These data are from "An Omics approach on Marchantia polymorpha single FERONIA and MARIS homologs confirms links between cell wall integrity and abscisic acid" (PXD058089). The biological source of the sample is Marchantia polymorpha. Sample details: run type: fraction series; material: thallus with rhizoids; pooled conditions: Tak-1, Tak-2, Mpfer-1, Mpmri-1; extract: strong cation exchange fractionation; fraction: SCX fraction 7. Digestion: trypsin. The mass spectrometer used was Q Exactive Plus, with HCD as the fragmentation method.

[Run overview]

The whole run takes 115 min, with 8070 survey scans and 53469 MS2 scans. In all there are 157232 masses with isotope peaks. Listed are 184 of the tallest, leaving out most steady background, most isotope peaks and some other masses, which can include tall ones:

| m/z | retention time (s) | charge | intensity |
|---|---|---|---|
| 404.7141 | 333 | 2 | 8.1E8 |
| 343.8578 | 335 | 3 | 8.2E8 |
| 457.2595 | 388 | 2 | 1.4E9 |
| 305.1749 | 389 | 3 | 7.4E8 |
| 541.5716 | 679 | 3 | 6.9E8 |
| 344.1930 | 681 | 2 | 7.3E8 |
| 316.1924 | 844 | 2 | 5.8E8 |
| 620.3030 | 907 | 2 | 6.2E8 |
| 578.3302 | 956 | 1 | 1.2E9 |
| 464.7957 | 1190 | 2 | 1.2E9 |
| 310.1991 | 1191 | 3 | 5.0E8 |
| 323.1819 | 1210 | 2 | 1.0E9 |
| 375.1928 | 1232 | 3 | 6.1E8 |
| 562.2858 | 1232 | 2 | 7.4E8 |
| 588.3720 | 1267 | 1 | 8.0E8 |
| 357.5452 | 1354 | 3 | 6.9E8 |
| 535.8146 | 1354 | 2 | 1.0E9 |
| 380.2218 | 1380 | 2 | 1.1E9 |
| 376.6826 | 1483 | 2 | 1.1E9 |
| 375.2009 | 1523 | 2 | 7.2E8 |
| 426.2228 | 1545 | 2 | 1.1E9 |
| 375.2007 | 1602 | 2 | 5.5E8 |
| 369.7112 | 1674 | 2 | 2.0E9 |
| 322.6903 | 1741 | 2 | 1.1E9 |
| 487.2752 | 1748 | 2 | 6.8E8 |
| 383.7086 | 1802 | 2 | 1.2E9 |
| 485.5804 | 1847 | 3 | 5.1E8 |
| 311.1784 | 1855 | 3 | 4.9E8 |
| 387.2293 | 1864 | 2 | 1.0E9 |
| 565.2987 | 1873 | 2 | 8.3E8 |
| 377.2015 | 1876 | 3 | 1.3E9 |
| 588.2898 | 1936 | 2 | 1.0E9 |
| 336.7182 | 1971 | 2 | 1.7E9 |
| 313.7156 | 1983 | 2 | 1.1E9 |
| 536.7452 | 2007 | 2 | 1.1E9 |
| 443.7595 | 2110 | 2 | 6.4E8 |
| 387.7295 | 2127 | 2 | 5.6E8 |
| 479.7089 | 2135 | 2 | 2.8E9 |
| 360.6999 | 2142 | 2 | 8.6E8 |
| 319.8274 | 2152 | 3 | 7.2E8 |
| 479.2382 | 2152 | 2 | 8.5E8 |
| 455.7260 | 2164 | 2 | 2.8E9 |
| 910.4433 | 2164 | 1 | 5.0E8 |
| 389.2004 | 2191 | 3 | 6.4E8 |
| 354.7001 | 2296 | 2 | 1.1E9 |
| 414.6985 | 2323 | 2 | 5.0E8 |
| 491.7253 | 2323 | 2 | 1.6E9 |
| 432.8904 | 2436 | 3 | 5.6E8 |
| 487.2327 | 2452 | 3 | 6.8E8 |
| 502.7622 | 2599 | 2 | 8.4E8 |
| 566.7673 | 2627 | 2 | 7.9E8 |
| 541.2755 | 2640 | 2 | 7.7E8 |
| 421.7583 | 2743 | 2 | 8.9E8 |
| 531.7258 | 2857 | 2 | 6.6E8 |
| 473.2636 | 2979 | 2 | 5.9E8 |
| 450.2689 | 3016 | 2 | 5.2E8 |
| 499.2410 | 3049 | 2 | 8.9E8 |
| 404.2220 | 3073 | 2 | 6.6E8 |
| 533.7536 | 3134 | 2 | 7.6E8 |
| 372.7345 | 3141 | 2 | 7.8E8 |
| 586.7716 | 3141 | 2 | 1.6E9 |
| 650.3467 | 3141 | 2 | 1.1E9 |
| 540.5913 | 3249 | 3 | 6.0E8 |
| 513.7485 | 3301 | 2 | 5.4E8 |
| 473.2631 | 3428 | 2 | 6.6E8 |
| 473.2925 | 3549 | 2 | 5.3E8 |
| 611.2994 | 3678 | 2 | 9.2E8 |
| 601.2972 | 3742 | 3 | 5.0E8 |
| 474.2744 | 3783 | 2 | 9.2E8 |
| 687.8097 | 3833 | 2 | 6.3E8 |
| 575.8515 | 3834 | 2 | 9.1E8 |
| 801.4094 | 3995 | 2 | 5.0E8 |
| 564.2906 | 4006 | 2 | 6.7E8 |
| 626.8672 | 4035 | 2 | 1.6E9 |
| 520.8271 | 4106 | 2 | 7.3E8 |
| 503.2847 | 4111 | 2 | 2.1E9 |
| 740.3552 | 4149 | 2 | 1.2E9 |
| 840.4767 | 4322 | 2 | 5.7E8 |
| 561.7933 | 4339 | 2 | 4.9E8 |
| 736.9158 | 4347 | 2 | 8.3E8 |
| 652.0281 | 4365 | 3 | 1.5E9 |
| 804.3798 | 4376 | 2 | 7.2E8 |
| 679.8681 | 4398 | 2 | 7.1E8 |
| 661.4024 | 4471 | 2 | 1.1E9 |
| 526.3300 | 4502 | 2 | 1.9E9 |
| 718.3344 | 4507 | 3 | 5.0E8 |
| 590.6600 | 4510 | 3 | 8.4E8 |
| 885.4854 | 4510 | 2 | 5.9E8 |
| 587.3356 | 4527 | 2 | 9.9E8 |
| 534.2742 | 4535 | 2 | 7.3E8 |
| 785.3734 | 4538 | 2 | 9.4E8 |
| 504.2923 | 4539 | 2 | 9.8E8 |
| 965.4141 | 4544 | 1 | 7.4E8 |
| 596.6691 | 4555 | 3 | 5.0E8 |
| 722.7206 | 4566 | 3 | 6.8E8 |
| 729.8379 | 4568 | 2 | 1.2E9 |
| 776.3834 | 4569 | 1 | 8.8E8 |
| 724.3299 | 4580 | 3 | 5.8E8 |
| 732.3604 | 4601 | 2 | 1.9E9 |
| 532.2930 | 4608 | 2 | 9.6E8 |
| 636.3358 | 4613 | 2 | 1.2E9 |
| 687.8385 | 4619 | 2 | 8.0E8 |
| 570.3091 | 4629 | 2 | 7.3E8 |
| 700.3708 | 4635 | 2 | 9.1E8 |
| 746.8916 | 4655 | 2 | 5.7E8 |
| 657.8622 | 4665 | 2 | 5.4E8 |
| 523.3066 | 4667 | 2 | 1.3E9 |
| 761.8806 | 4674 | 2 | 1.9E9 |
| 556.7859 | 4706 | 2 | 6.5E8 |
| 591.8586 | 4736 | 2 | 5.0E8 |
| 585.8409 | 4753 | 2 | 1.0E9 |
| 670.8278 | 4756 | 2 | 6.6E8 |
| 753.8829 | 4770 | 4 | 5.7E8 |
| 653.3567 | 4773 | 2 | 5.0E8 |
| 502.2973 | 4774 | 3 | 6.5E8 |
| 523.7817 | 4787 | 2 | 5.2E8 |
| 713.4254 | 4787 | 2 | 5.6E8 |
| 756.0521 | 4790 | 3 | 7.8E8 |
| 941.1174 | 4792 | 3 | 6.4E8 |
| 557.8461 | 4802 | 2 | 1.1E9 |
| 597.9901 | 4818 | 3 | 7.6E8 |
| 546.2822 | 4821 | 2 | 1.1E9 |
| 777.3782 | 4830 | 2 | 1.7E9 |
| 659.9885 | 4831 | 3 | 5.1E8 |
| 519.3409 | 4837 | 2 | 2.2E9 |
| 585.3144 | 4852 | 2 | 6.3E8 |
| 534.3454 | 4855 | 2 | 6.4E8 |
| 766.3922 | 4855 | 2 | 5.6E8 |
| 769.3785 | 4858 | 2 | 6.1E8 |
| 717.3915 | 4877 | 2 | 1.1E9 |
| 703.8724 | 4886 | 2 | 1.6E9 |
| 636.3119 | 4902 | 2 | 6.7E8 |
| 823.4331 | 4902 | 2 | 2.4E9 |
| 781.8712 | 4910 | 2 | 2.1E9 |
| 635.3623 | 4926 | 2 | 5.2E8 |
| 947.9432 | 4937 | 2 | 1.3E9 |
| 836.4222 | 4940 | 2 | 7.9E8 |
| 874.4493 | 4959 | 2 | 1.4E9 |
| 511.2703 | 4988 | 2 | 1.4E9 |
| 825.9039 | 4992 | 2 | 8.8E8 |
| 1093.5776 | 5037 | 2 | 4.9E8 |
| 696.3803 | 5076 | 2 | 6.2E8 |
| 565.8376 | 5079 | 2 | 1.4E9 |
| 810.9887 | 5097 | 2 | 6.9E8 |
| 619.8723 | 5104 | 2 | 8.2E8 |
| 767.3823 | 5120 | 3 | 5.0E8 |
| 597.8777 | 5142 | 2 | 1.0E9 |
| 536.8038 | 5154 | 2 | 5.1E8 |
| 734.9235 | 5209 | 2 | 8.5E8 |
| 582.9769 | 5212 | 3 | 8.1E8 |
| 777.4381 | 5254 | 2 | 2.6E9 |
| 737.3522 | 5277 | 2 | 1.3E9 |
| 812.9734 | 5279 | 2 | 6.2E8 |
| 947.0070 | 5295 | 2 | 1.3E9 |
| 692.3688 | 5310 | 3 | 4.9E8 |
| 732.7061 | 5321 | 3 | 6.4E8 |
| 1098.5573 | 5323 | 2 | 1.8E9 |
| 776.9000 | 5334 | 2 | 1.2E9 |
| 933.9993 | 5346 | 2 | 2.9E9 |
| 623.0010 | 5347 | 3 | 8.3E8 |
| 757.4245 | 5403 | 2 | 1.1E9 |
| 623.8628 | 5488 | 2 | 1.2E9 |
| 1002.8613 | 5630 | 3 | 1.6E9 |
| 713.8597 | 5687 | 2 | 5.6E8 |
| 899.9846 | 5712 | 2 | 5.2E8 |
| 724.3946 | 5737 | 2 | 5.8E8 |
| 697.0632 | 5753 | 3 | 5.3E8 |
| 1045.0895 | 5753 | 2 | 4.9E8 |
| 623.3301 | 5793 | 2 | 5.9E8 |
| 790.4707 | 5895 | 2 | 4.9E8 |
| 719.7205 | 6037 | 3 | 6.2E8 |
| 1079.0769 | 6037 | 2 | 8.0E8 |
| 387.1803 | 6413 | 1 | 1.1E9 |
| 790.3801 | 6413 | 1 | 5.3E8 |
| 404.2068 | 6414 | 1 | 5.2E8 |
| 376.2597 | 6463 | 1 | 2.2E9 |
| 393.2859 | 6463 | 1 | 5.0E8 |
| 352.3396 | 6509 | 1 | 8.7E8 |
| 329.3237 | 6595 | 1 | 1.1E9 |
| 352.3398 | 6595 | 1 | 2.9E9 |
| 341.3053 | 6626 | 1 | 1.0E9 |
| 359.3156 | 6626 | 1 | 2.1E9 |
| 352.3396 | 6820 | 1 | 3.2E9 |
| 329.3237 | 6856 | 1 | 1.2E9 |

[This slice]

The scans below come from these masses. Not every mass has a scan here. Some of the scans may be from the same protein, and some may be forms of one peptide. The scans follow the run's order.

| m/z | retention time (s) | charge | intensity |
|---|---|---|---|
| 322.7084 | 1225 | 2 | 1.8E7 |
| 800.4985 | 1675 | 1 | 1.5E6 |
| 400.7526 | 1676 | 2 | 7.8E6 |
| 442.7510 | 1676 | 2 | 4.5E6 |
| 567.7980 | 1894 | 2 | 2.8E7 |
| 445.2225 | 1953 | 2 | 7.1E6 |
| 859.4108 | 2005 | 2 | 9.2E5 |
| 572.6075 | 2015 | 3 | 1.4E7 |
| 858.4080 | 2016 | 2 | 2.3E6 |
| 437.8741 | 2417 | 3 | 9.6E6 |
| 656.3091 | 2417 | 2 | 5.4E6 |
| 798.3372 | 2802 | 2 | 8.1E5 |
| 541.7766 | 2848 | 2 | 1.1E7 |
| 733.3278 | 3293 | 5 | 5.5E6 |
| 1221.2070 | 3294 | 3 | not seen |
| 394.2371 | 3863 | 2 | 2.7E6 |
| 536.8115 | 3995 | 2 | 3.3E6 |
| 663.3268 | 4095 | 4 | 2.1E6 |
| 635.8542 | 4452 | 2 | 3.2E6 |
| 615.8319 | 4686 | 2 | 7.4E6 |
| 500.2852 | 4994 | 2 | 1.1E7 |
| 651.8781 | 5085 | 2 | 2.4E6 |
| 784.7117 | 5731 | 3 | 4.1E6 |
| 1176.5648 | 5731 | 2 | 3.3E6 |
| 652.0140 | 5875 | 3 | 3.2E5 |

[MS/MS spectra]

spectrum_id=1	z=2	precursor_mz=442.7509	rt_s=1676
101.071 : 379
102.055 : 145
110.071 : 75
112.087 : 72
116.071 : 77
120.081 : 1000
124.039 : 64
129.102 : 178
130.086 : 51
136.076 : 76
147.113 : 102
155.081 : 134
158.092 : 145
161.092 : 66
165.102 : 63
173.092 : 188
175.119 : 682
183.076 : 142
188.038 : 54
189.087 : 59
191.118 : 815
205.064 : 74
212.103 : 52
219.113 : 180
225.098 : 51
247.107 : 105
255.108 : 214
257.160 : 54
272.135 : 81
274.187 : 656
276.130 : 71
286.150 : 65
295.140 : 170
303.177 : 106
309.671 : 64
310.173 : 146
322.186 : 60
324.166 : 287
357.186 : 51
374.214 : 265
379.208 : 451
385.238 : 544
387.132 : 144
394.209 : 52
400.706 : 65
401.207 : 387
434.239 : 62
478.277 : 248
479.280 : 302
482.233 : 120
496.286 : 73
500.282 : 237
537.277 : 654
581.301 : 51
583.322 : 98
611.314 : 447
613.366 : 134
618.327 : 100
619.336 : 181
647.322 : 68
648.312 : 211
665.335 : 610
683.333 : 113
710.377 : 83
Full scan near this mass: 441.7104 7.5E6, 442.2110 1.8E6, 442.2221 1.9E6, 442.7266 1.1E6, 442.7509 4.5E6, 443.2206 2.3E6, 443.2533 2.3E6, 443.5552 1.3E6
Fragment assignments: 175.119 is y1 +R, 274.187 is y2 +V, 500.282 is y4 +PE, 613.366 is y5 +L, 385.238 is y6 2+ +R, 272.135 is b2 +DR, 611.314 is b5 +LPE, 710.377 is b6 +V, 158.092 is y1-NH3, 257.160 is y2-NH3, 255.108 is b2-NH3, 583.322 is a5, 434.239 is precursor-NH3 2+, 496.286 is int. RLPE, 102.055 is imm. E, 112.087 is imm. R-NH3
Sequences that fit: {"DRLPEVR": "moderate, 75%", "something else": "very low, 25%"}

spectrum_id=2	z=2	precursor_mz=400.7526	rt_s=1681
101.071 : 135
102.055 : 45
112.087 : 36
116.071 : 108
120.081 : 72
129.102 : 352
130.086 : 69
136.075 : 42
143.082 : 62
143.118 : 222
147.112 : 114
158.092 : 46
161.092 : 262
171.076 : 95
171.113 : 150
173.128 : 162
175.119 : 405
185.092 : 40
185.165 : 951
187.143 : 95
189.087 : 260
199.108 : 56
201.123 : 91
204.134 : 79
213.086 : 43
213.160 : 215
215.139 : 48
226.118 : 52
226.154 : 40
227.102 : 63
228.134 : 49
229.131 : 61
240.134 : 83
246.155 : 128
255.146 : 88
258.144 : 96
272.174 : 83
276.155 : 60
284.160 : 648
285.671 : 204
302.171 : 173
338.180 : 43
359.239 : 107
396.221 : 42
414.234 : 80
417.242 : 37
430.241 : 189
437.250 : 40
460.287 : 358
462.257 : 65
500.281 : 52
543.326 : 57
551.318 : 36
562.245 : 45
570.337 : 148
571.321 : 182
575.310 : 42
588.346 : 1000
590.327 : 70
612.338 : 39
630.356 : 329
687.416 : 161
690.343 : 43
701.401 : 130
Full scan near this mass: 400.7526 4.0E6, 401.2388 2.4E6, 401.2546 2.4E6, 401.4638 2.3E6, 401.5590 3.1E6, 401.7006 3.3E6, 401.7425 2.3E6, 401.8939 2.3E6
Fragment assignments: 175.119 is y1 +R, 246.155 is y2 +A, 359.239 is y3 +I, 460.287 is y4 +T, 588.346 is y5 +Q, 687.416 is y6 +V, 213.160 is b2 +LV, 158.092 is y1-NH3, 229.131 is y2-NH3, 570.337 is y5-H2O, 571.321 is y5-NH3, 285.671 is y5-H2O 2+, 185.165 is a2, 187.143 is int. TI-CO, 215.139 is int. TI, 228.134 is int. VQ, 414.234 is int. QTIA, 101.071 is imm. Q, 112.087 is imm. R-NH3
Sequences that fit: {"LVQTIAR": "very high, 98%"}
Protein: Uncharacterized protein (Mp_4g09080, A0AAF6B7Y9)

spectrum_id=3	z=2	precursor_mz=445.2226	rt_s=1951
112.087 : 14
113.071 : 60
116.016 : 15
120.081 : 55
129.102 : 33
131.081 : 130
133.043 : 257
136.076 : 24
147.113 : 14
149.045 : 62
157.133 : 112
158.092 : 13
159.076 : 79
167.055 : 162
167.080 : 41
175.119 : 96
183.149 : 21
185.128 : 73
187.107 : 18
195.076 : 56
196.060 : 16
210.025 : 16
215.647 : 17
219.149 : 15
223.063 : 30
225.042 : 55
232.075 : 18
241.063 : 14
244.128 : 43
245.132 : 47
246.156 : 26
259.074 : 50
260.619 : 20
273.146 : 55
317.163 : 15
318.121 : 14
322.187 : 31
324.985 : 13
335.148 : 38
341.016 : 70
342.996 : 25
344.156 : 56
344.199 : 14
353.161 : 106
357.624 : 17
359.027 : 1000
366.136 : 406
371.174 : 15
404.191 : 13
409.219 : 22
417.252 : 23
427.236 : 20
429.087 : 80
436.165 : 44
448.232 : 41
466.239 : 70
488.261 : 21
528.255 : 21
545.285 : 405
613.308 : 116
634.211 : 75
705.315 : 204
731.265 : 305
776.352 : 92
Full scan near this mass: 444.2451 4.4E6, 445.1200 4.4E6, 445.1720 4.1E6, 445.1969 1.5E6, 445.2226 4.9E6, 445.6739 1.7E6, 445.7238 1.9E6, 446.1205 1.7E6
Fragment assignments: 175.119 is y1 +R, 335.148 is y2 +C[Carbamidomethyl], 448.232 is y3 +I, 545.285 is y4 +P, 273.146 is y4 2+, 705.315 is y5 +C[Carbamidomethyl], 353.161 is y5 2+, 776.352 is y6 +A, 185.128 is b2 +LA, 158.092 is y1-NH3, 318.121 is y2-NH3, 528.255 is y4-NH3, 157.133 is a2, 317.163 is a3, 371.174 is int. C[Carbamidomethyl]PI, 112.087 is imm. R-NH3, 133.043 is imm. C(cam)
Sequences that fit: {"LAC[Carbamidomethyl]PIC[Carbamidomethyl]R": "very high, 99%"}
Protein: Uncharacterized protein (AXG93_2423s1340, A0A176VRA8)

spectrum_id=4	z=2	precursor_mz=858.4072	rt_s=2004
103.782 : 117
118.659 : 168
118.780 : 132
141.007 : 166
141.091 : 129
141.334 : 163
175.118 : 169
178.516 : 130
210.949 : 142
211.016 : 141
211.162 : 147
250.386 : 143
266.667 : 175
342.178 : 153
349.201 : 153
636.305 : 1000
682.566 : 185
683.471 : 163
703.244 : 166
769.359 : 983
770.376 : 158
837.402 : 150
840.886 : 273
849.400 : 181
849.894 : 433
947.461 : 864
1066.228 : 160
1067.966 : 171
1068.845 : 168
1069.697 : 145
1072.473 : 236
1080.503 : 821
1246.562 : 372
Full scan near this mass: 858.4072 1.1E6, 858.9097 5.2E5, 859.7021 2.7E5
Fragment assignments: 175.118 is y1 +R, 636.305 is y5, 947.461 is y8 +VPD, 1246.562 is y11 +PSD, 769.359 is b8, 1080.503 is b11 +VPD, 342.178 is y3-NH3, 849.400 is precursor-H2O 2+, 849.894 is precursor-NH3 2+
Sequences that fit: {"AQGGRPSDVPDNYPSR": "high, 90%"}
Protein: PH domain-containing protein (AXG93_829s1100, A0A176W255)

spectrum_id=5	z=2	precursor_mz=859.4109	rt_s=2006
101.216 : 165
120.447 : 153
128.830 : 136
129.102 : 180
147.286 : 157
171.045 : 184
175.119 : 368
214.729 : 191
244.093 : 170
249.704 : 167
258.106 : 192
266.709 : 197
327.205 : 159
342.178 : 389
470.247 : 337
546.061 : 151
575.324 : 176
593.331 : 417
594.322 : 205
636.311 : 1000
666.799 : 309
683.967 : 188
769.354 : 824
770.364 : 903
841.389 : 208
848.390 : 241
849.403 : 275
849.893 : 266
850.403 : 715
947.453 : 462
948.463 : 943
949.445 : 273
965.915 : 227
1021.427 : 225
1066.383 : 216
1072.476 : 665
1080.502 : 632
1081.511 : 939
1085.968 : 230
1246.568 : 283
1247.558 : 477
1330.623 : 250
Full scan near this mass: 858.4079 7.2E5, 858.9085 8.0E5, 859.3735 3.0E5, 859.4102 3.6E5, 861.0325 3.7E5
Fragment assignments: 175.119 is y1 +R, 636.311 is y5, 848.390 is y7 +PD, 947.453 is y8 +V, 1246.568 is y11 +PSD, 470.247 is b5, 769.354 is b8 +PSD, 1080.502 is b11 +VPD, 342.178 is y3-NH3, 948.463 is b10-NH3, 849.403 is precursor-H2O 2+, 849.893 is precursor-NH3 2+, 770.364 is b8 iso1, 1081.511 is b11 iso1
Sequences that fit: {"AQGGRPSDVPDNYPSR isolated at M+2": "high, 85%", "something else": "very low, 15%"}
Protein: PH domain-containing protein (AXG93_829s1100, A0A176W255)

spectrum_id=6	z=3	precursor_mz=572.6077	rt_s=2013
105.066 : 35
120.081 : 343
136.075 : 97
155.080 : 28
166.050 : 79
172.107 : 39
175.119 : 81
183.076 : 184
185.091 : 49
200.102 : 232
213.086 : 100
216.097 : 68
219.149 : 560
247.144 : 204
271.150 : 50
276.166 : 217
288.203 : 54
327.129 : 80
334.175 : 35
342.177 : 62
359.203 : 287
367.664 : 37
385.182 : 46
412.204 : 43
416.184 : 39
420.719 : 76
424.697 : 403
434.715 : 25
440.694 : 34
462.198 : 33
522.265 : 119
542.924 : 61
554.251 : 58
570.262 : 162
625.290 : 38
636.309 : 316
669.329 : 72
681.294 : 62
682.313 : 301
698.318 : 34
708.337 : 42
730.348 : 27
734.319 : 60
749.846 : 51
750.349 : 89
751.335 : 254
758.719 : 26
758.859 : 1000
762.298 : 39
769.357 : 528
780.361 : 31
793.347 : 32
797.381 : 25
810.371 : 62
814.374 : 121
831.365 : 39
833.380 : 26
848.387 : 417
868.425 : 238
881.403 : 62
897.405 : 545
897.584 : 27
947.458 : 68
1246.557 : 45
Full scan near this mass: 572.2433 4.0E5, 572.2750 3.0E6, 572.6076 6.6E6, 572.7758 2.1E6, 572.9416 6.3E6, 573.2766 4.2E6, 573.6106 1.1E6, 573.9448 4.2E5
Same neutral mass as scan 4, at another charge and at about the same time. Shared peaks include that scan's b8, y1, y5, y8 and y11.
Fragment assignments: 175.119 is y1 +R, 359.203 is y3 +PS, 522.265 is y4 +Y, 636.309 is y5 +N, 751.335 is y6 +D, 848.387 is y7 +P, 424.697 is y7 2+, 947.458 is y8 +V, 1246.557 is y11 +PSD, 730.348 is y13 2+ +GR, 758.859 is y14 2+ +G, 200.102 is b2 +AQ, 769.357 is b8, 385.182 is b8 2+, 868.425 is b9 +V, 434.715 is b9 2+, 342.177 is y3-NH3, 831.365 is y7-NH3, 416.184 is y7-NH3 2+, 750.349 is y14-NH3 2+, 814.374 is y15-NH3 2+, 183.076 is b2-NH3, 172.107 is a2, 185.091 is int. PS, 213.086 is int. PD, 271.150 is int. GGR, 327.129 is int. PDN, 462.198 is int. NYPS, 136.075 is imm. Y
Sequences that fit: {"AQGGRPSDVPDNYPSR": "very high, 99%"}
Protein: PH domain-containing protein (AXG93_829s1100, A0A176W255)
Looks chimeric with: FVSQGAYDTR (2+, m/z 572.28): 247.144 is b2, 276.166 is y2, 334.175 is b3, 625.290 is y5, 682.313 is y6, 810.371 is y7, 897.405 is y8

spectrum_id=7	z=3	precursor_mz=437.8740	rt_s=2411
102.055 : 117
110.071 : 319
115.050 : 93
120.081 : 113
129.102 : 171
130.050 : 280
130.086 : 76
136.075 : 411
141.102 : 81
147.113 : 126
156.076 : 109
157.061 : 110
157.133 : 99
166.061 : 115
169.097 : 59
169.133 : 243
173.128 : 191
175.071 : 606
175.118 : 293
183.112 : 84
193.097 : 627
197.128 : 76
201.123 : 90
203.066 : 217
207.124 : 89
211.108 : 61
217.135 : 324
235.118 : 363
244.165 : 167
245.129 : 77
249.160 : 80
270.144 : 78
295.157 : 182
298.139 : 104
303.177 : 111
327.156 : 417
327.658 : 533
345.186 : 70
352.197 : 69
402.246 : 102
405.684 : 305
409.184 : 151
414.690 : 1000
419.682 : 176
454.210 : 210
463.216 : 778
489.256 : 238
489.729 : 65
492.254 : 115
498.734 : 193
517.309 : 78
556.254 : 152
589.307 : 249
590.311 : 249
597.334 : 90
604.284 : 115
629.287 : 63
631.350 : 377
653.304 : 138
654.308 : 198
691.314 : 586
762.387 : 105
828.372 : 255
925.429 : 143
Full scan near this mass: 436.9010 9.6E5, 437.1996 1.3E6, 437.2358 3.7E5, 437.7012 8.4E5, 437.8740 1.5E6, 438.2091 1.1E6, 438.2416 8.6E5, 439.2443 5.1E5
Fragment assignments: 175.118 is y1 +R, 303.177 is y2 +Q, 489.256 is y3 +W, 245.129 is y3 2+, 604.284 is y4 +D, 691.314 is y5 +S, 828.372 is y6 +H, 414.690 is y6 2+, 925.429 is y7 +P, 463.216 is y7 2+, 498.734 is y8 2+ +A, 203.066 is b2 +DS, 405.684 is y6-H2O 2+, 454.210 is y7-H2O 2+, 489.729 is y8-H2O 2+, 298.139 is b3-H2O, 175.071 is a2, 141.102 is int. AP-CO, 169.097 is int. AP, 173.128 is int. SL-CO, 183.112 is int. SL-H2O, 201.123 is int. SL, 207.124 is int. PH-CO, 235.118 is int. PH, 110.071 is imm. H
Sequences that fit: {"DSLAPHSDWQR": "very high, 99%"}
Protein: PH domain-containing protein (AXG93_829s1100, A0A176W255)

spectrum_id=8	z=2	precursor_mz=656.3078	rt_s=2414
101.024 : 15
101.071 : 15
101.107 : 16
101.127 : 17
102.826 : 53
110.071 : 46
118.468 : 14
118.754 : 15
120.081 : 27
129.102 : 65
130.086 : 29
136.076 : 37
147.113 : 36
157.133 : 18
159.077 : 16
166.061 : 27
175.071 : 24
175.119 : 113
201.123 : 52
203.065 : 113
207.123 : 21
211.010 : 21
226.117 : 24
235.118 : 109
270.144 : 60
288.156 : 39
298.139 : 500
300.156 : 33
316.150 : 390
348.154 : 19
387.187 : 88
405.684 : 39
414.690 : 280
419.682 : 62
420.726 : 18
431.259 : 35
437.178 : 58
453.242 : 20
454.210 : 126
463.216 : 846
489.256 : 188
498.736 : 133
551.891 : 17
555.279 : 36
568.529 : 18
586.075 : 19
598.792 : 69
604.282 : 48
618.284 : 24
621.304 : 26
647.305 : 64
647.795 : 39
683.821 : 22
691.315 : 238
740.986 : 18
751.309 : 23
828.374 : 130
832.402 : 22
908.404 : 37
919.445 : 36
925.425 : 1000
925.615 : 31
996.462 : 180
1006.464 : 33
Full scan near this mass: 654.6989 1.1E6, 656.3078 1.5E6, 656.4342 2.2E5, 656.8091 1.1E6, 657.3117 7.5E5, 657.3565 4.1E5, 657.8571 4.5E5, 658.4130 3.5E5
The same neutral mass as scan 7, in a different charge state and at about the same time. The peaks in common include scan 7's y3, y4, y5, y6, y6 2+, y7, y7 2+ and y8 2+.
Fragment assignments: 175.119 is y1 +R, 489.256 is y3 +WQ, 604.282 is y4 +D, 691.315 is y5 +S, 828.374 is y6 +H, 414.690 is y6 2+, 925.425 is y7 +P, 463.216 is y7 2+, 996.462 is y8 +A, 498.736 is y8 2+, 555.279 is y9 2+ +L, 598.792 is y10 2+ +S, 203.065 is b2 +DS, 316.150 is b3 +L, 387.187 is b4 +A, 405.684 is y6-H2O 2+, 908.404 is y7-NH3, 454.210 is y7-H2O 2+, 298.139 is b3-H2O, 175.071 is a2, 288.156 is a3, 647.305 is precursor-H2O 2+, 647.795 is precursor-NH3 2+, 201.123 is int. SL, 207.123 is int. PH-CO, 235.118 is int. PH, 437.178 is int. PHSD, 101.071 is imm. Q, 110.071 is imm. H
Sequences that fit: {"DSLAPHSDWQR": "very high, 99%"}
Protein: PH domain-containing protein (AXG93_829s1100, A0A176W255)

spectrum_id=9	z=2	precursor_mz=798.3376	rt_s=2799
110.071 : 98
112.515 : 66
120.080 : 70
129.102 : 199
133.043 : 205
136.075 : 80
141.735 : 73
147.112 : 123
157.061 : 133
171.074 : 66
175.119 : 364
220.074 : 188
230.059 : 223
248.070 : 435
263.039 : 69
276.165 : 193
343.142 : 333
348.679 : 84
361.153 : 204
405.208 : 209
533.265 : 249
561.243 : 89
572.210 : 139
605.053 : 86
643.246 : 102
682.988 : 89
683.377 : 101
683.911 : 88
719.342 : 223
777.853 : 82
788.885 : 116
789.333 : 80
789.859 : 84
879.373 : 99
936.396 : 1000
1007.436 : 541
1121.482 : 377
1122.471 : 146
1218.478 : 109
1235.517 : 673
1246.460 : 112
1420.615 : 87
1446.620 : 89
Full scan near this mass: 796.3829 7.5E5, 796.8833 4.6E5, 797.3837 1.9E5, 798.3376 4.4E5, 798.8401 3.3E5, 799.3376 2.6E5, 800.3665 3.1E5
Fragment assignments: 175.119 is y1 +R, 276.165 is y2 +T, 405.208 is y3 +E, 533.265 is y4 +Q, 719.342 is y5 +W, 879.373 is y6 +C[Carbamidomethyl], 936.396 is y7 +G, 1007.436 is y8 +A, 1121.482 is y9 +N, 561.243 is y9 2+, 1235.517 is y10 +N, 248.070 is b2 +C[Carbamidomethyl]S, 361.153 is b3 +I, 1218.478 is y10-NH3, 230.059 is b2-H2O, 343.142 is b3-H2O, 572.210 is b5-NH3, 643.246 is b6-NH3, 133.043 is a1, 220.074 is a2, 789.333 is precursor-H2O 2+
Sequences that fit: {"C[Carbamidomethyl]SINNAGC[Carbamidomethyl]WQETR": "very high, 99%"}
Protein: EGF-like calcium-binding domain-containing protein (Mp_7g13540, A0AAF6BZ78)

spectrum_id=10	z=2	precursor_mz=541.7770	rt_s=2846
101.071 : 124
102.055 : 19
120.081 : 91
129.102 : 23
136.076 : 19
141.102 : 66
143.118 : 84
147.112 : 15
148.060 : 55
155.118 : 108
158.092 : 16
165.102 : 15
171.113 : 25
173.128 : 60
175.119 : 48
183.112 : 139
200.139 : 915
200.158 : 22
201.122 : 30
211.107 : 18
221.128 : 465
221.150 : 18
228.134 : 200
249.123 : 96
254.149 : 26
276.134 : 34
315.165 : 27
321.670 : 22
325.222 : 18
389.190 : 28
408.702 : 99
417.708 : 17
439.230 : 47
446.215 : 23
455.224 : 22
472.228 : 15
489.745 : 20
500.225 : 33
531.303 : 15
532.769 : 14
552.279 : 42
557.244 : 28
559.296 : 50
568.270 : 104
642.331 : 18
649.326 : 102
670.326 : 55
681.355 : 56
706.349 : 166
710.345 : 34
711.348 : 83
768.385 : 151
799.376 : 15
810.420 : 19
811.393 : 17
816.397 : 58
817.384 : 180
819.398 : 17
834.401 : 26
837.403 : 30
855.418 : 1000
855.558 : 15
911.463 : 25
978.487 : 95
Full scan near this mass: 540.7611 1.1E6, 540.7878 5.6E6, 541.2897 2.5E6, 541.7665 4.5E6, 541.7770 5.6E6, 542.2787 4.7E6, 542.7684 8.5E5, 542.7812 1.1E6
Fragment assignments: 175.119 is y1 +R, 439.230 is y3 +TY, 568.270 is y4 +E, 681.355 is y5 +I, 768.385 is y6 +S, 855.418 is y7 +S, 228.134 is b2 +NI, 315.165 is b3 +S, 158.092 is y1-NH3, 837.403 is y7-H2O, 211.107 is b2-NH3, 200.139 is a2, 532.769 is precursor-H2O 2+, 173.128 is int. IS-CO, 183.112 is int. IS-H2O, 201.122 is int. IS, 102.055 is imm. E, 136.076 is imm. Y
Sequences that fit: {"NISSIETYR": "very high, 99%"}
Protein: Uncharacterized protein (Mp_4g09080, A0AAF6B7Y9)

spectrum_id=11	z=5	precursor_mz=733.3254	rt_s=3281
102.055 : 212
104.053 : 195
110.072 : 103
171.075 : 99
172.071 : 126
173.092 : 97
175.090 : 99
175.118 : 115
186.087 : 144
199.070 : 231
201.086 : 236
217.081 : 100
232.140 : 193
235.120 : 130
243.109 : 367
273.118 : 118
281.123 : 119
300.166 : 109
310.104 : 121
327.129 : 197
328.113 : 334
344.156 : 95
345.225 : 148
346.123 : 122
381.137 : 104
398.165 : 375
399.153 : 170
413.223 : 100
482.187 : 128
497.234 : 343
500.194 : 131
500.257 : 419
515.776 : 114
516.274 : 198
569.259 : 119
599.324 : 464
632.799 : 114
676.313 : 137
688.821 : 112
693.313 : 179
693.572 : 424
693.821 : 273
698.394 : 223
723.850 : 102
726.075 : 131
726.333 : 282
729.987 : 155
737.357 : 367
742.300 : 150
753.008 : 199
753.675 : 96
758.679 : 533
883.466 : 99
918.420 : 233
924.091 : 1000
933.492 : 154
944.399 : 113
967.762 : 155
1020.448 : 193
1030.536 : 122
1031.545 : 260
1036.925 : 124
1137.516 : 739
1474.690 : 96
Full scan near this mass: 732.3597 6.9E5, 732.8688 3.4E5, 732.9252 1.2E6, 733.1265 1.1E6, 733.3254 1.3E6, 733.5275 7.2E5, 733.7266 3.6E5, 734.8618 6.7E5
Fragment assignments: 175.118 is y1 +R, 413.223 is y3 +HT, 500.257 is y4 +S, 599.324 is y5 +V, 300.166 is y5 2+, 698.394 is y6 +V, 883.466 is y8 +GQ, 688.821 is y13 2+, 737.357 is y14 2+ +P, 1020.448 is y19 2+, 726.333 is y20 3+ +H, 1137.516 is y21 2+ +P, 758.679 is y21 3+, 924.091 is y26 3+, 967.762 is y27 3+ +M, 217.081 is b2 +ES, 346.123 is b3 +E, 918.420 is y17-H2O 2+, 199.070 is b2-H2O, 328.113 is b3-H2O, 399.153 is b4-H2O, 500.194 is b5-H2O, 742.300 is b8-H2O, 102.055 is a1, 172.071 is int. GN, 173.092 is int. AT, 186.087 is int. NA, 201.086 is int. EA, 235.120 is int. PH, 243.109 is int. GNA, 273.118 is int. TGN, 327.129 is int. PDN, 344.156 is int. ATGN, 398.165 is int. PDNA, 497.234 is int. PDNAV, 104.053 is imm. M, 110.072 is imm. H
Sequences that fit: {"ESEATGNAMPDNAVPHGEENHPSSGFDGQVVSHTR isolated at M+2": "low, 60%", "ESEATGNAMPDN[Deamidated]AVPHGEENHPSSGFDGQVVSHTR isolated at M+1": "very low, 25%", "something else": "very low, 15%"}
Protein: PH domain-containing protein (AXG93_829s1100, A0A176W255)

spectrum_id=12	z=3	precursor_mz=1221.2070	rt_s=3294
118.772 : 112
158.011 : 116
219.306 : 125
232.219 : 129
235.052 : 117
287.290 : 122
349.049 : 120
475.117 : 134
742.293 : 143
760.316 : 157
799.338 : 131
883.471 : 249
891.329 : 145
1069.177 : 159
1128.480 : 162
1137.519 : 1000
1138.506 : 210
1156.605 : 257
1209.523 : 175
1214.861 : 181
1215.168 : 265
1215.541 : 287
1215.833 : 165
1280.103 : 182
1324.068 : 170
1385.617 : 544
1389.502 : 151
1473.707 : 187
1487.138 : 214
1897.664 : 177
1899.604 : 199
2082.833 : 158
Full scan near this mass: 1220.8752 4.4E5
Fragment assignments: 883.471 is y8, 1473.707 is y14, 1137.519 is y21 2+, 1385.617 is y26 2+, 760.316 is b8, 742.293 is b8-H2O, 1214.861 is precursor-H2O 3+
Sequences that fit: {"ESEATGNAMPDNAVPHGEENHPSSGFDGQVVSHTR isolated at M+1": "low, 60%", "something else": "low, 40%"}
Protein: PH domain-containing protein (AXG93_829s1100, A0A176W255), if the peptide is right

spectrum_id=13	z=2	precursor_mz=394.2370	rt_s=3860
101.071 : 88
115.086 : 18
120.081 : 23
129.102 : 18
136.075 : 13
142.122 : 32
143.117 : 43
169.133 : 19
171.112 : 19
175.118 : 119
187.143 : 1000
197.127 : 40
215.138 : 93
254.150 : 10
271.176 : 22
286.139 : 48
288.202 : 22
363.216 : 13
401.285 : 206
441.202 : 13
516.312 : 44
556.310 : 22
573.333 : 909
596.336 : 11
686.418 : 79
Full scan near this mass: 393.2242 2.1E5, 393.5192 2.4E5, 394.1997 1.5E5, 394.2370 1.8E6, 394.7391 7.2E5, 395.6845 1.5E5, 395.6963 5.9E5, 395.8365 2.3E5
Fragment assignments: 175.118 is y1 +R, 288.202 is y2 +L, 401.285 is y3 +L, 516.312 is y4 +D, 573.333 is y5 +G, 686.418 is y6 +L, 215.138 is b2 +TL, 271.176 is y2-NH3, 556.310 is y5-NH3, 197.127 is b2-H2O, 254.150 is b3-H2O, 187.143 is a2, 143.117 is int. LG-CO, 171.112 is int. LG, 286.139 is int. LGD
Sequences that fit: {"TLGDLLR": "high, 95%"}
Protein: EGF-like calcium-binding domain-containing protein (Mp_7g13540, A0AAF6BZ78)

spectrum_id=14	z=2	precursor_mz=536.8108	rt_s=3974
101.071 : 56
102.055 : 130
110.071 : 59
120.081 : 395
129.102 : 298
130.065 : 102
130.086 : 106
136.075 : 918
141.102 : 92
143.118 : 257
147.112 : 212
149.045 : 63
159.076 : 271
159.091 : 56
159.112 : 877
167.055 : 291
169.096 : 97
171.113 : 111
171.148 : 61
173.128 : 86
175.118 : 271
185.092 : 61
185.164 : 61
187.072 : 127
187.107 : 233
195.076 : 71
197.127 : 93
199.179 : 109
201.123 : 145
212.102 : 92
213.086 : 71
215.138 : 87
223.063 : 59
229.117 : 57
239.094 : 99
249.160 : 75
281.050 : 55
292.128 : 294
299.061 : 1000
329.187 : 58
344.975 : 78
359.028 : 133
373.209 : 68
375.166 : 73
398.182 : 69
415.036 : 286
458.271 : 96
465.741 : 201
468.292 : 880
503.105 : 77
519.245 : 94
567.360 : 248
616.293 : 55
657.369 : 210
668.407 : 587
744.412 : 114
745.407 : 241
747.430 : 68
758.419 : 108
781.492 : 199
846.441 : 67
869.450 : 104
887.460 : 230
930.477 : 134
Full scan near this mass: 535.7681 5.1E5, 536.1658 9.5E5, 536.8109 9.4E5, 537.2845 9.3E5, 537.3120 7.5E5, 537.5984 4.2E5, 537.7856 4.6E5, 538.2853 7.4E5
Fragment assignments: 175.118 is y1 +R, 468.292 is y4 +PPV, 567.360 is y5 +V, 668.407 is y6 +T, 781.492 is y7 +L, 292.128 is b3 +AGY, 101.071 is a2, 136.075 is imm. Y
Sequences that fit: {"AGYLTVPPVR": "very high, 99%"}
Protein: PH domain-containing protein (AXG93_829s1100, A0A176W255)

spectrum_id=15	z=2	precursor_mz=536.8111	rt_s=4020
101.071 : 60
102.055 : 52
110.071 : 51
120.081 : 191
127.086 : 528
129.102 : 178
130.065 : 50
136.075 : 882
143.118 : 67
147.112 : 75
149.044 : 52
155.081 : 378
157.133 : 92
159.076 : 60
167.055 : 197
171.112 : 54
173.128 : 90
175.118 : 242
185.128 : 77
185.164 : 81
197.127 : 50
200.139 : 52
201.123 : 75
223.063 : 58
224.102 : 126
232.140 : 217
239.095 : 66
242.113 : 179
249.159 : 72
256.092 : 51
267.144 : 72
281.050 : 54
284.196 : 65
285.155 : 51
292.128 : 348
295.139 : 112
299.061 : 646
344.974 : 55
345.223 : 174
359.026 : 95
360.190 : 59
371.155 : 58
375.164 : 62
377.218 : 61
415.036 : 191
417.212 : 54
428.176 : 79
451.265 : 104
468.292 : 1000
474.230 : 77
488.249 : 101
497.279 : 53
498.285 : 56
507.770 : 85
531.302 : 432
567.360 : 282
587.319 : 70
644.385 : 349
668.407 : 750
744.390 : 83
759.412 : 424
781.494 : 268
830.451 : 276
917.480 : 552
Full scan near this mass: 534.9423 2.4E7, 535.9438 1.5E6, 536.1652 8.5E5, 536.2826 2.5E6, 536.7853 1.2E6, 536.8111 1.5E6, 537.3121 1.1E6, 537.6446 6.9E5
The same precursor as scan 14. Shared peaks include scan 14's b3, y1, y4, y5, y6 and y7.
Fragment assignments: 175.118 is y1 +R, 468.292 is y4 +PPV, 567.360 is y5 +V, 668.407 is y6 +T, 781.494 is y7 +L, 292.128 is b3 +AGY, 451.265 is y4-NH3, 488.249 is b5-H2O, 587.319 is b6-H2O, 101.071 is a2, 136.075 is imm. Y
Sequences that fit: {"AGYLTVPPVR": "very high, 99%"}
Protein: PH domain-containing protein (AXG93_829s1100, A0A176W255)

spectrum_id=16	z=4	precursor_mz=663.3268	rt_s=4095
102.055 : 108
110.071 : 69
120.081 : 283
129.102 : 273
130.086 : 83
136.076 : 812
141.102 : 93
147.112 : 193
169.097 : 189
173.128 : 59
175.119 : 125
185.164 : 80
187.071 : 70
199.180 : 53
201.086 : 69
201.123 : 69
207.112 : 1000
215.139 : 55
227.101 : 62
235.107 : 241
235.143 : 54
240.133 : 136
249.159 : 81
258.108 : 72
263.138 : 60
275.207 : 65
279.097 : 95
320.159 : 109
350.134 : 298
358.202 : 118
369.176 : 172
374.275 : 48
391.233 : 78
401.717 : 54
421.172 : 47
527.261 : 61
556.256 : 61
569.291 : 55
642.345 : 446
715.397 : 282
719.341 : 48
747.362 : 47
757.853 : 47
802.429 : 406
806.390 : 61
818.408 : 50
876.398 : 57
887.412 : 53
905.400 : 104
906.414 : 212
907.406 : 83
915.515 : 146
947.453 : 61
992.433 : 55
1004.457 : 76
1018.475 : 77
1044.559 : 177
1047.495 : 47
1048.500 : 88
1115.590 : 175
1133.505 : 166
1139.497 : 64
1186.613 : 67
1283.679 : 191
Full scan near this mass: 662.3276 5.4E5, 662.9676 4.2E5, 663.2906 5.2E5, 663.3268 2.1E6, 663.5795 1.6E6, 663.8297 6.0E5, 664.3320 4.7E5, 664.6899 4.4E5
Fragment assignments: 147.112 is y1 +K, 275.207 is y2 +K, 374.275 is y3 +V, 715.397 is y6 +PED, 358.202 is y6 2+, 802.429 is y7 +S, 401.717 is y7 2+, 915.515 is y8 +L, 1044.559 is y9 +E, 1115.590 is y10 +A, 1283.679 is y12 +PA, 642.345 is y12 2+, 235.107 is b2 +AY, 350.134 is b3 +D, 421.172 is b4 +A, 992.433 is b10, 1139.497 is b11 +F, 129.102 is y1-H2O, 130.086 is y1-NH3, 207.112 is a2, 141.102 is int. PA-CO, 169.097 is int. PA, 173.128 is int. LS-CO, 187.071 is int. DA, 201.086 is int. AE, 201.123 is int. LS, 227.101 is int. EP, 240.133 is int. PAA, 258.108 is int. DAA, 279.097 is int. YD, 369.176 is int. EPAA, 569.291 is int. PEDVK, 102.055 is imm. E, 120.081 is imm. F, 136.076 is imm. Y
Sequences that fit: {"AYDAAGGKEEFVEPAAELSPEDVKK": "very high, 99%"}
Protein: Sugar phosphate transporter domain-containing protein (Mp_1g12880, A0AAF6APJ1)

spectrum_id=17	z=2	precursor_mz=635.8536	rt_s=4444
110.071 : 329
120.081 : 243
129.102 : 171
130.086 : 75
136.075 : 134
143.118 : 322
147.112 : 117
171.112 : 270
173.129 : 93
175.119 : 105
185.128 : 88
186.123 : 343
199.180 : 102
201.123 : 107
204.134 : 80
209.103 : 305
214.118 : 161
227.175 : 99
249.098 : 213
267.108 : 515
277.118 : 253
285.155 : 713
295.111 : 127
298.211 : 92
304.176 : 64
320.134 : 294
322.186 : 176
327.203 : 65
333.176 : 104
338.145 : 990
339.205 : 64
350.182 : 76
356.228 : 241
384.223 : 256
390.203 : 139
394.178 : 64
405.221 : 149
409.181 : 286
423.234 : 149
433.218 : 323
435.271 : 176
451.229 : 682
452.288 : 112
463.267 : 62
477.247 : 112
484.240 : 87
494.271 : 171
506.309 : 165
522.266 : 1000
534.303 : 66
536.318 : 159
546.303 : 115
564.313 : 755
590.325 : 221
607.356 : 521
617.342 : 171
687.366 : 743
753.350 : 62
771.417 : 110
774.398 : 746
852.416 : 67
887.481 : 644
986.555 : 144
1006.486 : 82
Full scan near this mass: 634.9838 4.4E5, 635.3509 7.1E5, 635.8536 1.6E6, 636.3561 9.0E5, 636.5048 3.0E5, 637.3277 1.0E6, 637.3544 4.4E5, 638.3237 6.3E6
Fragment assignments: 147.112 is y1 +K, 204.134 is y2 +G, 333.176 is y3 +E, 687.366 is y7, 774.398 is y8 +S, 887.481 is y9 +L, 986.555 is y10 +V, 171.112 is b2 +GL, 285.155 is b3 +N, 384.223 is b4 +V, 129.102 is y1-H2O, 130.086 is y1-NH3, 186.123 is y2-H2O, 143.118 is a2, 356.228 is a4, 327.203 is int. LNV, 484.240 is int. PGSLE
Sequences that fit: {"GLNVLSPGSLEGK": "very high, 99%"}
Protein: EGF-like calcium-binding domain-containing protein (Mp_7g13540, A0AAF6BZ78)

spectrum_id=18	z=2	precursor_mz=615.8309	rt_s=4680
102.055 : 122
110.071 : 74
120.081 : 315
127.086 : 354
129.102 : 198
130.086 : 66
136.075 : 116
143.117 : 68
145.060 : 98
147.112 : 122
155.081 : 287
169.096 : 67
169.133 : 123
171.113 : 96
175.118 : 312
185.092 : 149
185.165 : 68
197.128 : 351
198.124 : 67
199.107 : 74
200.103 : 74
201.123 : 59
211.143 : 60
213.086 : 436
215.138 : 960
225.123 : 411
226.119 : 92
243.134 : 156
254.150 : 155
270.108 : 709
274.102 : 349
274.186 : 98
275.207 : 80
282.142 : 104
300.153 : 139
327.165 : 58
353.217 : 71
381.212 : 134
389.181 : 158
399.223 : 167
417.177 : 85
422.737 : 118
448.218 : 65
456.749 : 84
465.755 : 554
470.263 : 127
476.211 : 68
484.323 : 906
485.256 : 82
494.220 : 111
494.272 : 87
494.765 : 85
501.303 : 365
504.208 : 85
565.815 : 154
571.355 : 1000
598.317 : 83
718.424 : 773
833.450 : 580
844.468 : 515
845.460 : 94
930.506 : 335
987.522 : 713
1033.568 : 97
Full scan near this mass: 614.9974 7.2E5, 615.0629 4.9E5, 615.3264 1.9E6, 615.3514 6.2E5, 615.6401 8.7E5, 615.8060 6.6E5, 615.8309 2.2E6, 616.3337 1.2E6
Fragment assignments: 175.118 is y1 +R, 274.186 is y2 +V, 484.323 is y4 +PI, 571.355 is y5 +S, 718.424 is y6 +F, 833.450 is y7 +D, 930.506 is y8 +P, 465.755 is y8 2+, 987.522 is y9 +G, 243.134 is b2 +EL, 300.153 is b3 +G, 456.749 is y8-H2O 2+, 485.256 is y9-H2O 2+, 225.123 is b2-H2O, 282.142 is b3-H2O, 494.220 is b5-H2O, 102.055 is a1, 215.138 is a2, 127.086 is int. GP-CO, 143.117 is int. LG-CO, 155.081 is int. GP, 171.113 is int. LG, 185.092 is int. SP, 211.143 is int. PI, 213.086 is int. PD, 270.108 is int. GPD, 417.177 is int. GPDF, 120.081 is imm. F
Sequences that fit: {"ELGPDFSPIVR isolated at M+1": "very high, 99%"}
Protein: Uncharacterized protein (Mp_4g09080, A0AAF6B7Y9)

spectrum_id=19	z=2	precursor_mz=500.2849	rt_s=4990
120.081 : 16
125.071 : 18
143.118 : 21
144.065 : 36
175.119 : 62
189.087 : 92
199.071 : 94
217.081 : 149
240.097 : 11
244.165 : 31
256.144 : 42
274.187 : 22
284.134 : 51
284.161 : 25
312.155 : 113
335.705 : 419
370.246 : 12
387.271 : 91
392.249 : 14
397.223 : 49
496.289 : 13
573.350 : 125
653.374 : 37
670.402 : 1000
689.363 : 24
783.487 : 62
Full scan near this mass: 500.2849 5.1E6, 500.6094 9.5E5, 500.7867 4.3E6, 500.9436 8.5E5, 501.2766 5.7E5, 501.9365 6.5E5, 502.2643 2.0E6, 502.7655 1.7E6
Fragment assignments: 175.119 is y1 +R, 274.187 is y2 +V, 387.271 is y3 +L, 573.350 is y4 +W, 670.402 is y5 +P, 335.705 is y5 2+, 783.487 is y6 +I, 392.249 is y6 2+, 217.081 is b2 +DT, 370.246 is y3-NH3, 653.374 is y5-NH3, 199.071 is b2-H2O, 312.155 is b3-H2O, 189.087 is a2, 397.223 is int. IPW, 496.289 is int. PWLV
Sequences that fit: {"DTIPWLVR": "very high, 99%"}
Protein: Uncharacterized protein (Mp_4g09080, A0AAF6B7Y9)

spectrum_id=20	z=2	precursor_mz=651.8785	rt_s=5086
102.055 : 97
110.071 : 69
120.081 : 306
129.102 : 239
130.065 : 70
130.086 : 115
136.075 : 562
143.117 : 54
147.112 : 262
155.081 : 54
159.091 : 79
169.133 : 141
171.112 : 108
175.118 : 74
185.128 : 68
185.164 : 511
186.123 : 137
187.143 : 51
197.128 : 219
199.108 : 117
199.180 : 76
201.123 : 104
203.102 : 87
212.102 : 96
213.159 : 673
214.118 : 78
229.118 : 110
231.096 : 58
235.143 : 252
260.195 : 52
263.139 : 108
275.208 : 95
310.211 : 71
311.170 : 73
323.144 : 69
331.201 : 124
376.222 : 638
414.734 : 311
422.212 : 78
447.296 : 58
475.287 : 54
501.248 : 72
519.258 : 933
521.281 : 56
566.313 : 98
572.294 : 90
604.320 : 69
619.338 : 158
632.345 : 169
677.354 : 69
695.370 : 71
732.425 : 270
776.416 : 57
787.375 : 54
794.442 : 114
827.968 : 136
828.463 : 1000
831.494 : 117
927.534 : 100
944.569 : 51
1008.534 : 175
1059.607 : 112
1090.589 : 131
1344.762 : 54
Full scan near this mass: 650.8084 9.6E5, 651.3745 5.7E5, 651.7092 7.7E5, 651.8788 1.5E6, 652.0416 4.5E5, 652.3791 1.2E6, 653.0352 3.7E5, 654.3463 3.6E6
Fragment assignments: 147.112 is y1 +K, 519.258 is y5, 632.345 is y6 +I, 828.463 is y8 +PV, 414.734 is y8 2+, 927.534 is y9 +V, 1090.589 is y10 +Y, 213.159 is b2 +LV, 376.222 is b3 +Y, 475.287 is b4 +V, 129.102 is y1-H2O, 130.086 is y1-NH3, 501.248 is y5-H2O, 185.164 is a2, 447.296 is a4, 155.081 is int. PG, 235.143 is int. VY-CO, 263.139 is int. VY, 310.211 is int. PVI, 136.075 is imm. Y
Sequences that fit: {"LVYVPVIPGMSK": "very high, 99%"}
Protein: Peptidase S9 prolyl oligopeptidase catalytic domain-containing protein (AXG93_4689s1430, A0A176WN36)
Looks chimeric with: VPTPNVSVVDLVINTEKK (3+, m/z 651.37): 197.128 is b2, 275.208 is y2, 619.338 is y5, 695.370 is b7, 732.425 is y6, 794.442 is b8, 831.494 is y7, 944.569 is y8, 1008.534 is b10, 1059.607 is y9, 1344.762 is y12

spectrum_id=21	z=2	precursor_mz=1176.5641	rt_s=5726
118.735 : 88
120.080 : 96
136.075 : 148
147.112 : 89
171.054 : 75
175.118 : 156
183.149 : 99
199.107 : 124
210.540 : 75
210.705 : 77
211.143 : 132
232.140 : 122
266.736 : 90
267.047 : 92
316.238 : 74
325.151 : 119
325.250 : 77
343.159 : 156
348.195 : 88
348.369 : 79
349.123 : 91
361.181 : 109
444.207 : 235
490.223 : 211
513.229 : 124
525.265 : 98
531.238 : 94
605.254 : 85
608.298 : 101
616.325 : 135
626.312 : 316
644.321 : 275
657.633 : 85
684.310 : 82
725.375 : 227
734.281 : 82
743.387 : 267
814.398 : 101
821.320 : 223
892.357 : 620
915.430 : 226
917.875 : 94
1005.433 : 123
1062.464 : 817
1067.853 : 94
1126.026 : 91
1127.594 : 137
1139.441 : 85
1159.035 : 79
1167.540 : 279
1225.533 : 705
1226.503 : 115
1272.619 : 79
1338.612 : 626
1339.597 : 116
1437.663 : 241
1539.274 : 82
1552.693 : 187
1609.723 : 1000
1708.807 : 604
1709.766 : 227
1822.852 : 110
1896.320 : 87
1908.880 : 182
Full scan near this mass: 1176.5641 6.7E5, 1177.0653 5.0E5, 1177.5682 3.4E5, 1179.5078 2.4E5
Fragment assignments: 175.118 is y1 +R, 232.140 is y2 +G, 361.181 is y3 +E, 490.223 is y4 +E, 605.254 is y5 +D, 734.281 is y6 +E, 821.320 is y7 +S, 892.357 is y8 +A, 1005.433 is y9 +I, 1062.464 is y10 +G, 1225.533 is y11 +Y, 1338.612 is y12 +L, 1437.663 is y13 +V, 1552.693 is y14 +D, 1609.723 is y15 +G, 1708.807 is y16 +V, 1908.880 is y18 +SI, 1126.026 is y22 2+, 199.107 is b2 +TP, 343.159 is b4 +SG, 444.207 is b5 +T, 531.238 is b6 +S, 644.321 is b7 +I, 743.387 is b8 +V, 915.430 is b10 +GD, 1127.594 is b12 +VL, 325.151 is b4-H2O, 513.229 is b6-H2O, 626.312 is b7-H2O, 725.375 is b8-H2O, 616.325 is a7, 1167.540 is precursor-H2O 2+, 136.075 is imm. Y
Sequences that fit: {"TPSGTSIVGDVLYGIASEDEEGR": "very high, 99%"}
Protein: PH domain-containing protein (AXG93_829s1100, A0A176W255)

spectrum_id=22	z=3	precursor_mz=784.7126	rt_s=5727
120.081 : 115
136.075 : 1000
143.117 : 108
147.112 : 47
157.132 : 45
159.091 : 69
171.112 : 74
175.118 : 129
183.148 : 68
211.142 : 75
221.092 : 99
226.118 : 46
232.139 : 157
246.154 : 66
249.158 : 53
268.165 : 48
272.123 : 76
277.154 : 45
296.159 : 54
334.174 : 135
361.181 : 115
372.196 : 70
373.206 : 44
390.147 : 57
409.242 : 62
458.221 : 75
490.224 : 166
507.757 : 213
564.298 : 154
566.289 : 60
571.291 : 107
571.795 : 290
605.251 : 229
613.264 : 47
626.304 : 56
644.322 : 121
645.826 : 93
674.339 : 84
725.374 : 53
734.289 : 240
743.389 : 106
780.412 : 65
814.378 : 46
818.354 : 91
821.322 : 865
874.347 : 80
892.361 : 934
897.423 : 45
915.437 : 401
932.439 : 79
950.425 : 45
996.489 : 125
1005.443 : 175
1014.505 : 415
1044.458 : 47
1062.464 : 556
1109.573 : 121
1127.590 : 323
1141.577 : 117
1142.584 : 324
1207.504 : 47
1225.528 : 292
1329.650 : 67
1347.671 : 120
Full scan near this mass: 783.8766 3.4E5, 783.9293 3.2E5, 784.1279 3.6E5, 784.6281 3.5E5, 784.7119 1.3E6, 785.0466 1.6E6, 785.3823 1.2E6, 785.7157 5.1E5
Same neutral mass as scan 21, in a different charge state and at about the same time. Recurring here: that scan's y4, y5, y6, y7, y8, y9, y10 and y11.
Fragment assignments: 175.118 is y1 +R, 232.139 is y2 +G, 361.181 is y3 +E, 490.224 is y4 +E, 605.251 is y5 +D, 734.289 is y6 +E, 821.322 is y7 +S, 892.361 is y8 +A, 1005.443 is y9 +I, 1062.464 is y10 +G, 1225.528 is y11 +Y, 613.264 is y11 2+, 644.322 is b7, 743.389 is b8 +V, 915.437 is b10 +GD, 1014.505 is b11 +V, 1127.590 is b12 +L, 1347.671 is b14 +YG, 874.347 is y8-H2O, 1044.458 is y10-H2O, 725.374 is b8-H2O, 897.423 is b10-H2O, 996.489 is b11-H2O, 1109.573 is b12-H2O, 1329.650 is b14-H2O, 171.112 is a2, 221.092 is int. YG, 249.158 is int. LY-CO, 272.123 is int. VGD, 277.154 is int. LY, 334.174 is int. LYG, 136.075 is imm. Y
Sequences that fit: {"TPSGTSIVGDVLYGIASEDEEGR": "very high, 98%"}
Protein: PH domain-containing protein (AXG93_829s1100, A0A176W255)

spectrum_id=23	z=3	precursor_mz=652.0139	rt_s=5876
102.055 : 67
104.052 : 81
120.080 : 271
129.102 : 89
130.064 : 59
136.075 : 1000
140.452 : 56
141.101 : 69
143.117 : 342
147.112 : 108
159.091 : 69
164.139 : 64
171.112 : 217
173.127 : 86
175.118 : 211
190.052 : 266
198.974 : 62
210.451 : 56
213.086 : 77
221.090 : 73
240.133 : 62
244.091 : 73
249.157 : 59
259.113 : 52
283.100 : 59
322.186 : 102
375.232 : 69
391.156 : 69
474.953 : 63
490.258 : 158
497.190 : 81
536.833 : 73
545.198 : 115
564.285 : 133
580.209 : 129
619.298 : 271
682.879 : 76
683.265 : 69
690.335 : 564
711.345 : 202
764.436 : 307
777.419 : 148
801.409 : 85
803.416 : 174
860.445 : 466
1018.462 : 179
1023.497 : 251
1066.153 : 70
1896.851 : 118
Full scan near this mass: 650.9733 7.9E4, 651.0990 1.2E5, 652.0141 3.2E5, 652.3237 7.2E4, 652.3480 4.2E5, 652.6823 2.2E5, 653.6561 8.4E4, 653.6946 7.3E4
Fragment assignments: 175.118 is y1 +R, 375.232 is y3 +TV, 490.258 is y4 +D, 619.298 is y5 +E, 690.335 is y6 +A, 803.416 is y7 +L, 860.445 is y8 +G, 1023.497 is y9 +Y, 171.112 is b2 +AV, 801.409 is b8-NH3, 143.117 is a2, 221.090 is int. YG, 102.055 is imm. E, 136.075 is imm. Y
Sequences that fit: {"AVYNLGTVLYGLAEDTVR": "very high, 99%"}
Protein: PH domain-containing protein (AXG93_829s1100, A0A176W255)

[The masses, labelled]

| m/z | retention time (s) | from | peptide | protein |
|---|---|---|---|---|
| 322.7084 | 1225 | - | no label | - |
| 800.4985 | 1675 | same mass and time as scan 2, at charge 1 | LVQTIAR | Uncharacterized protein (A0AAF6B7Y9) |
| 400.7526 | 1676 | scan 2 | LVQTIAR | Uncharacterized protein (A0AAF6B7Y9) |
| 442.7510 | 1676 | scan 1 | DRLPEVR (uncertain) | - |
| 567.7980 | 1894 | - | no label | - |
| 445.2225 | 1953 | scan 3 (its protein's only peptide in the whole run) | LAC[Carbamidomethyl]PIC[Carbamidomethyl]R | Uncharacterized protein (A0A176VRA8) (rests on one peptide) |
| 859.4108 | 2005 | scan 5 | AQGGRPSDVPDNYPSR isolated at M+2 | PH domain-containing protein (A0A176W255) |
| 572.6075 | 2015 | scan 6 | AQGGRPSDVPDNYPSR | PH domain-containing protein (A0A176W255) |
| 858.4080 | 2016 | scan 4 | AQGGRPSDVPDNYPSR | PH domain-containing protein (A0A176W255) |
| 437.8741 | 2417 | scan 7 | DSLAPHSDWQR | PH domain-containing protein (A0A176W255) |
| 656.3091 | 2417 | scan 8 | DSLAPHSDWQR | PH domain-containing protein (A0A176W255) |
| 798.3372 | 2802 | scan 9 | C[Carbamidomethyl]SINNAGC[Carbamidomethyl]WQETR | EGF-like calcium-binding domain-containing protein (A0AAF6BZ78) |
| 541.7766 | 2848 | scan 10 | NISSIETYR | Uncharacterized protein (A0AAF6B7Y9) |
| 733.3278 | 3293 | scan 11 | ESEATGNAMPDNAVPHGEENHPSSGFDGQVVSHTR isolated at M+2 (uncertain) | PH domain-containing protein (A0A176W255) |
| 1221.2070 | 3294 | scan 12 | ESEATGNAMPDNAVPHGEENHPSSGFDGQVVSHTR isolated at M+1 (uncertain) | PH domain-containing protein (A0A176W255), if the peptide is right |
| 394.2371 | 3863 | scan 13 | TLGDLLR | EGF-like calcium-binding domain-containing protein (A0AAF6BZ78) |
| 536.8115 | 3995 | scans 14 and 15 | AGYLTVPPVR | PH domain-containing protein (A0A176W255) |
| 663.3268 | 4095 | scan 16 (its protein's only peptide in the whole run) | AYDAAGGKEEFVEPAAELSPEDVKK | Sugar phosphate transporter domain-containing protein (A0AAF6APJ1) (rests on one peptide) |
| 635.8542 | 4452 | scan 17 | GLNVLSPGSLEGK | EGF-like calcium-binding domain-containing protein (A0AAF6BZ78) |
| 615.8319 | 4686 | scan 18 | ELGPDFSPIVR isolated at M+1 | Uncharacterized protein (A0AAF6B7Y9) |
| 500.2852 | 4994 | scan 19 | DTIPWLVR | Uncharacterized protein (A0AAF6B7Y9) |
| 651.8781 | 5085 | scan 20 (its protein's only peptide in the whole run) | LVYVPVIPGMSK | Peptidase S9 prolyl oligopeptidase catalytic domain-containing protein (A0A176WN36) (rests on one peptide) |
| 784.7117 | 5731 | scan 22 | TPSGTSIVGDVLYGIASEDEEGR | PH domain-containing protein (A0A176W255) |
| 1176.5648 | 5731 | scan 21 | TPSGTSIVGDVLYGIASEDEEGR | PH domain-containing protein (A0A176W255) |
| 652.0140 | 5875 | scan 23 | AVYNLGTVLYGLAEDTVR | PH domain-containing protein (A0A176W255) |

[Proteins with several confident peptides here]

- Scans 2, 10, 18 and 19: 4 peptides of Uncharacterized protein (Mp_4g09080, A0AAF6B7Y9). These scans cover residues 194-202, 692-698 and 761-779 of its 874 residues.
- Scans 4, 5, 6, 7, 8, 11, 14, 15, 21, 22 and 23: 6 peptides of PH domain-containing protein (AXG93_829s1100, A0A176W255). These scans cover residues 124-158, 180-218, 403-420 and 462-482 of its 602 residues. Scan 12 may belong here too.
- Scans 9, 13 and 17: 3 peptides of EGF-like calcium-binding domain-containing protein (Mp_7g13540, A0AAF6BZ78). These scans cover residues 38-50, 170-176 and 483-495 of its 640 residues.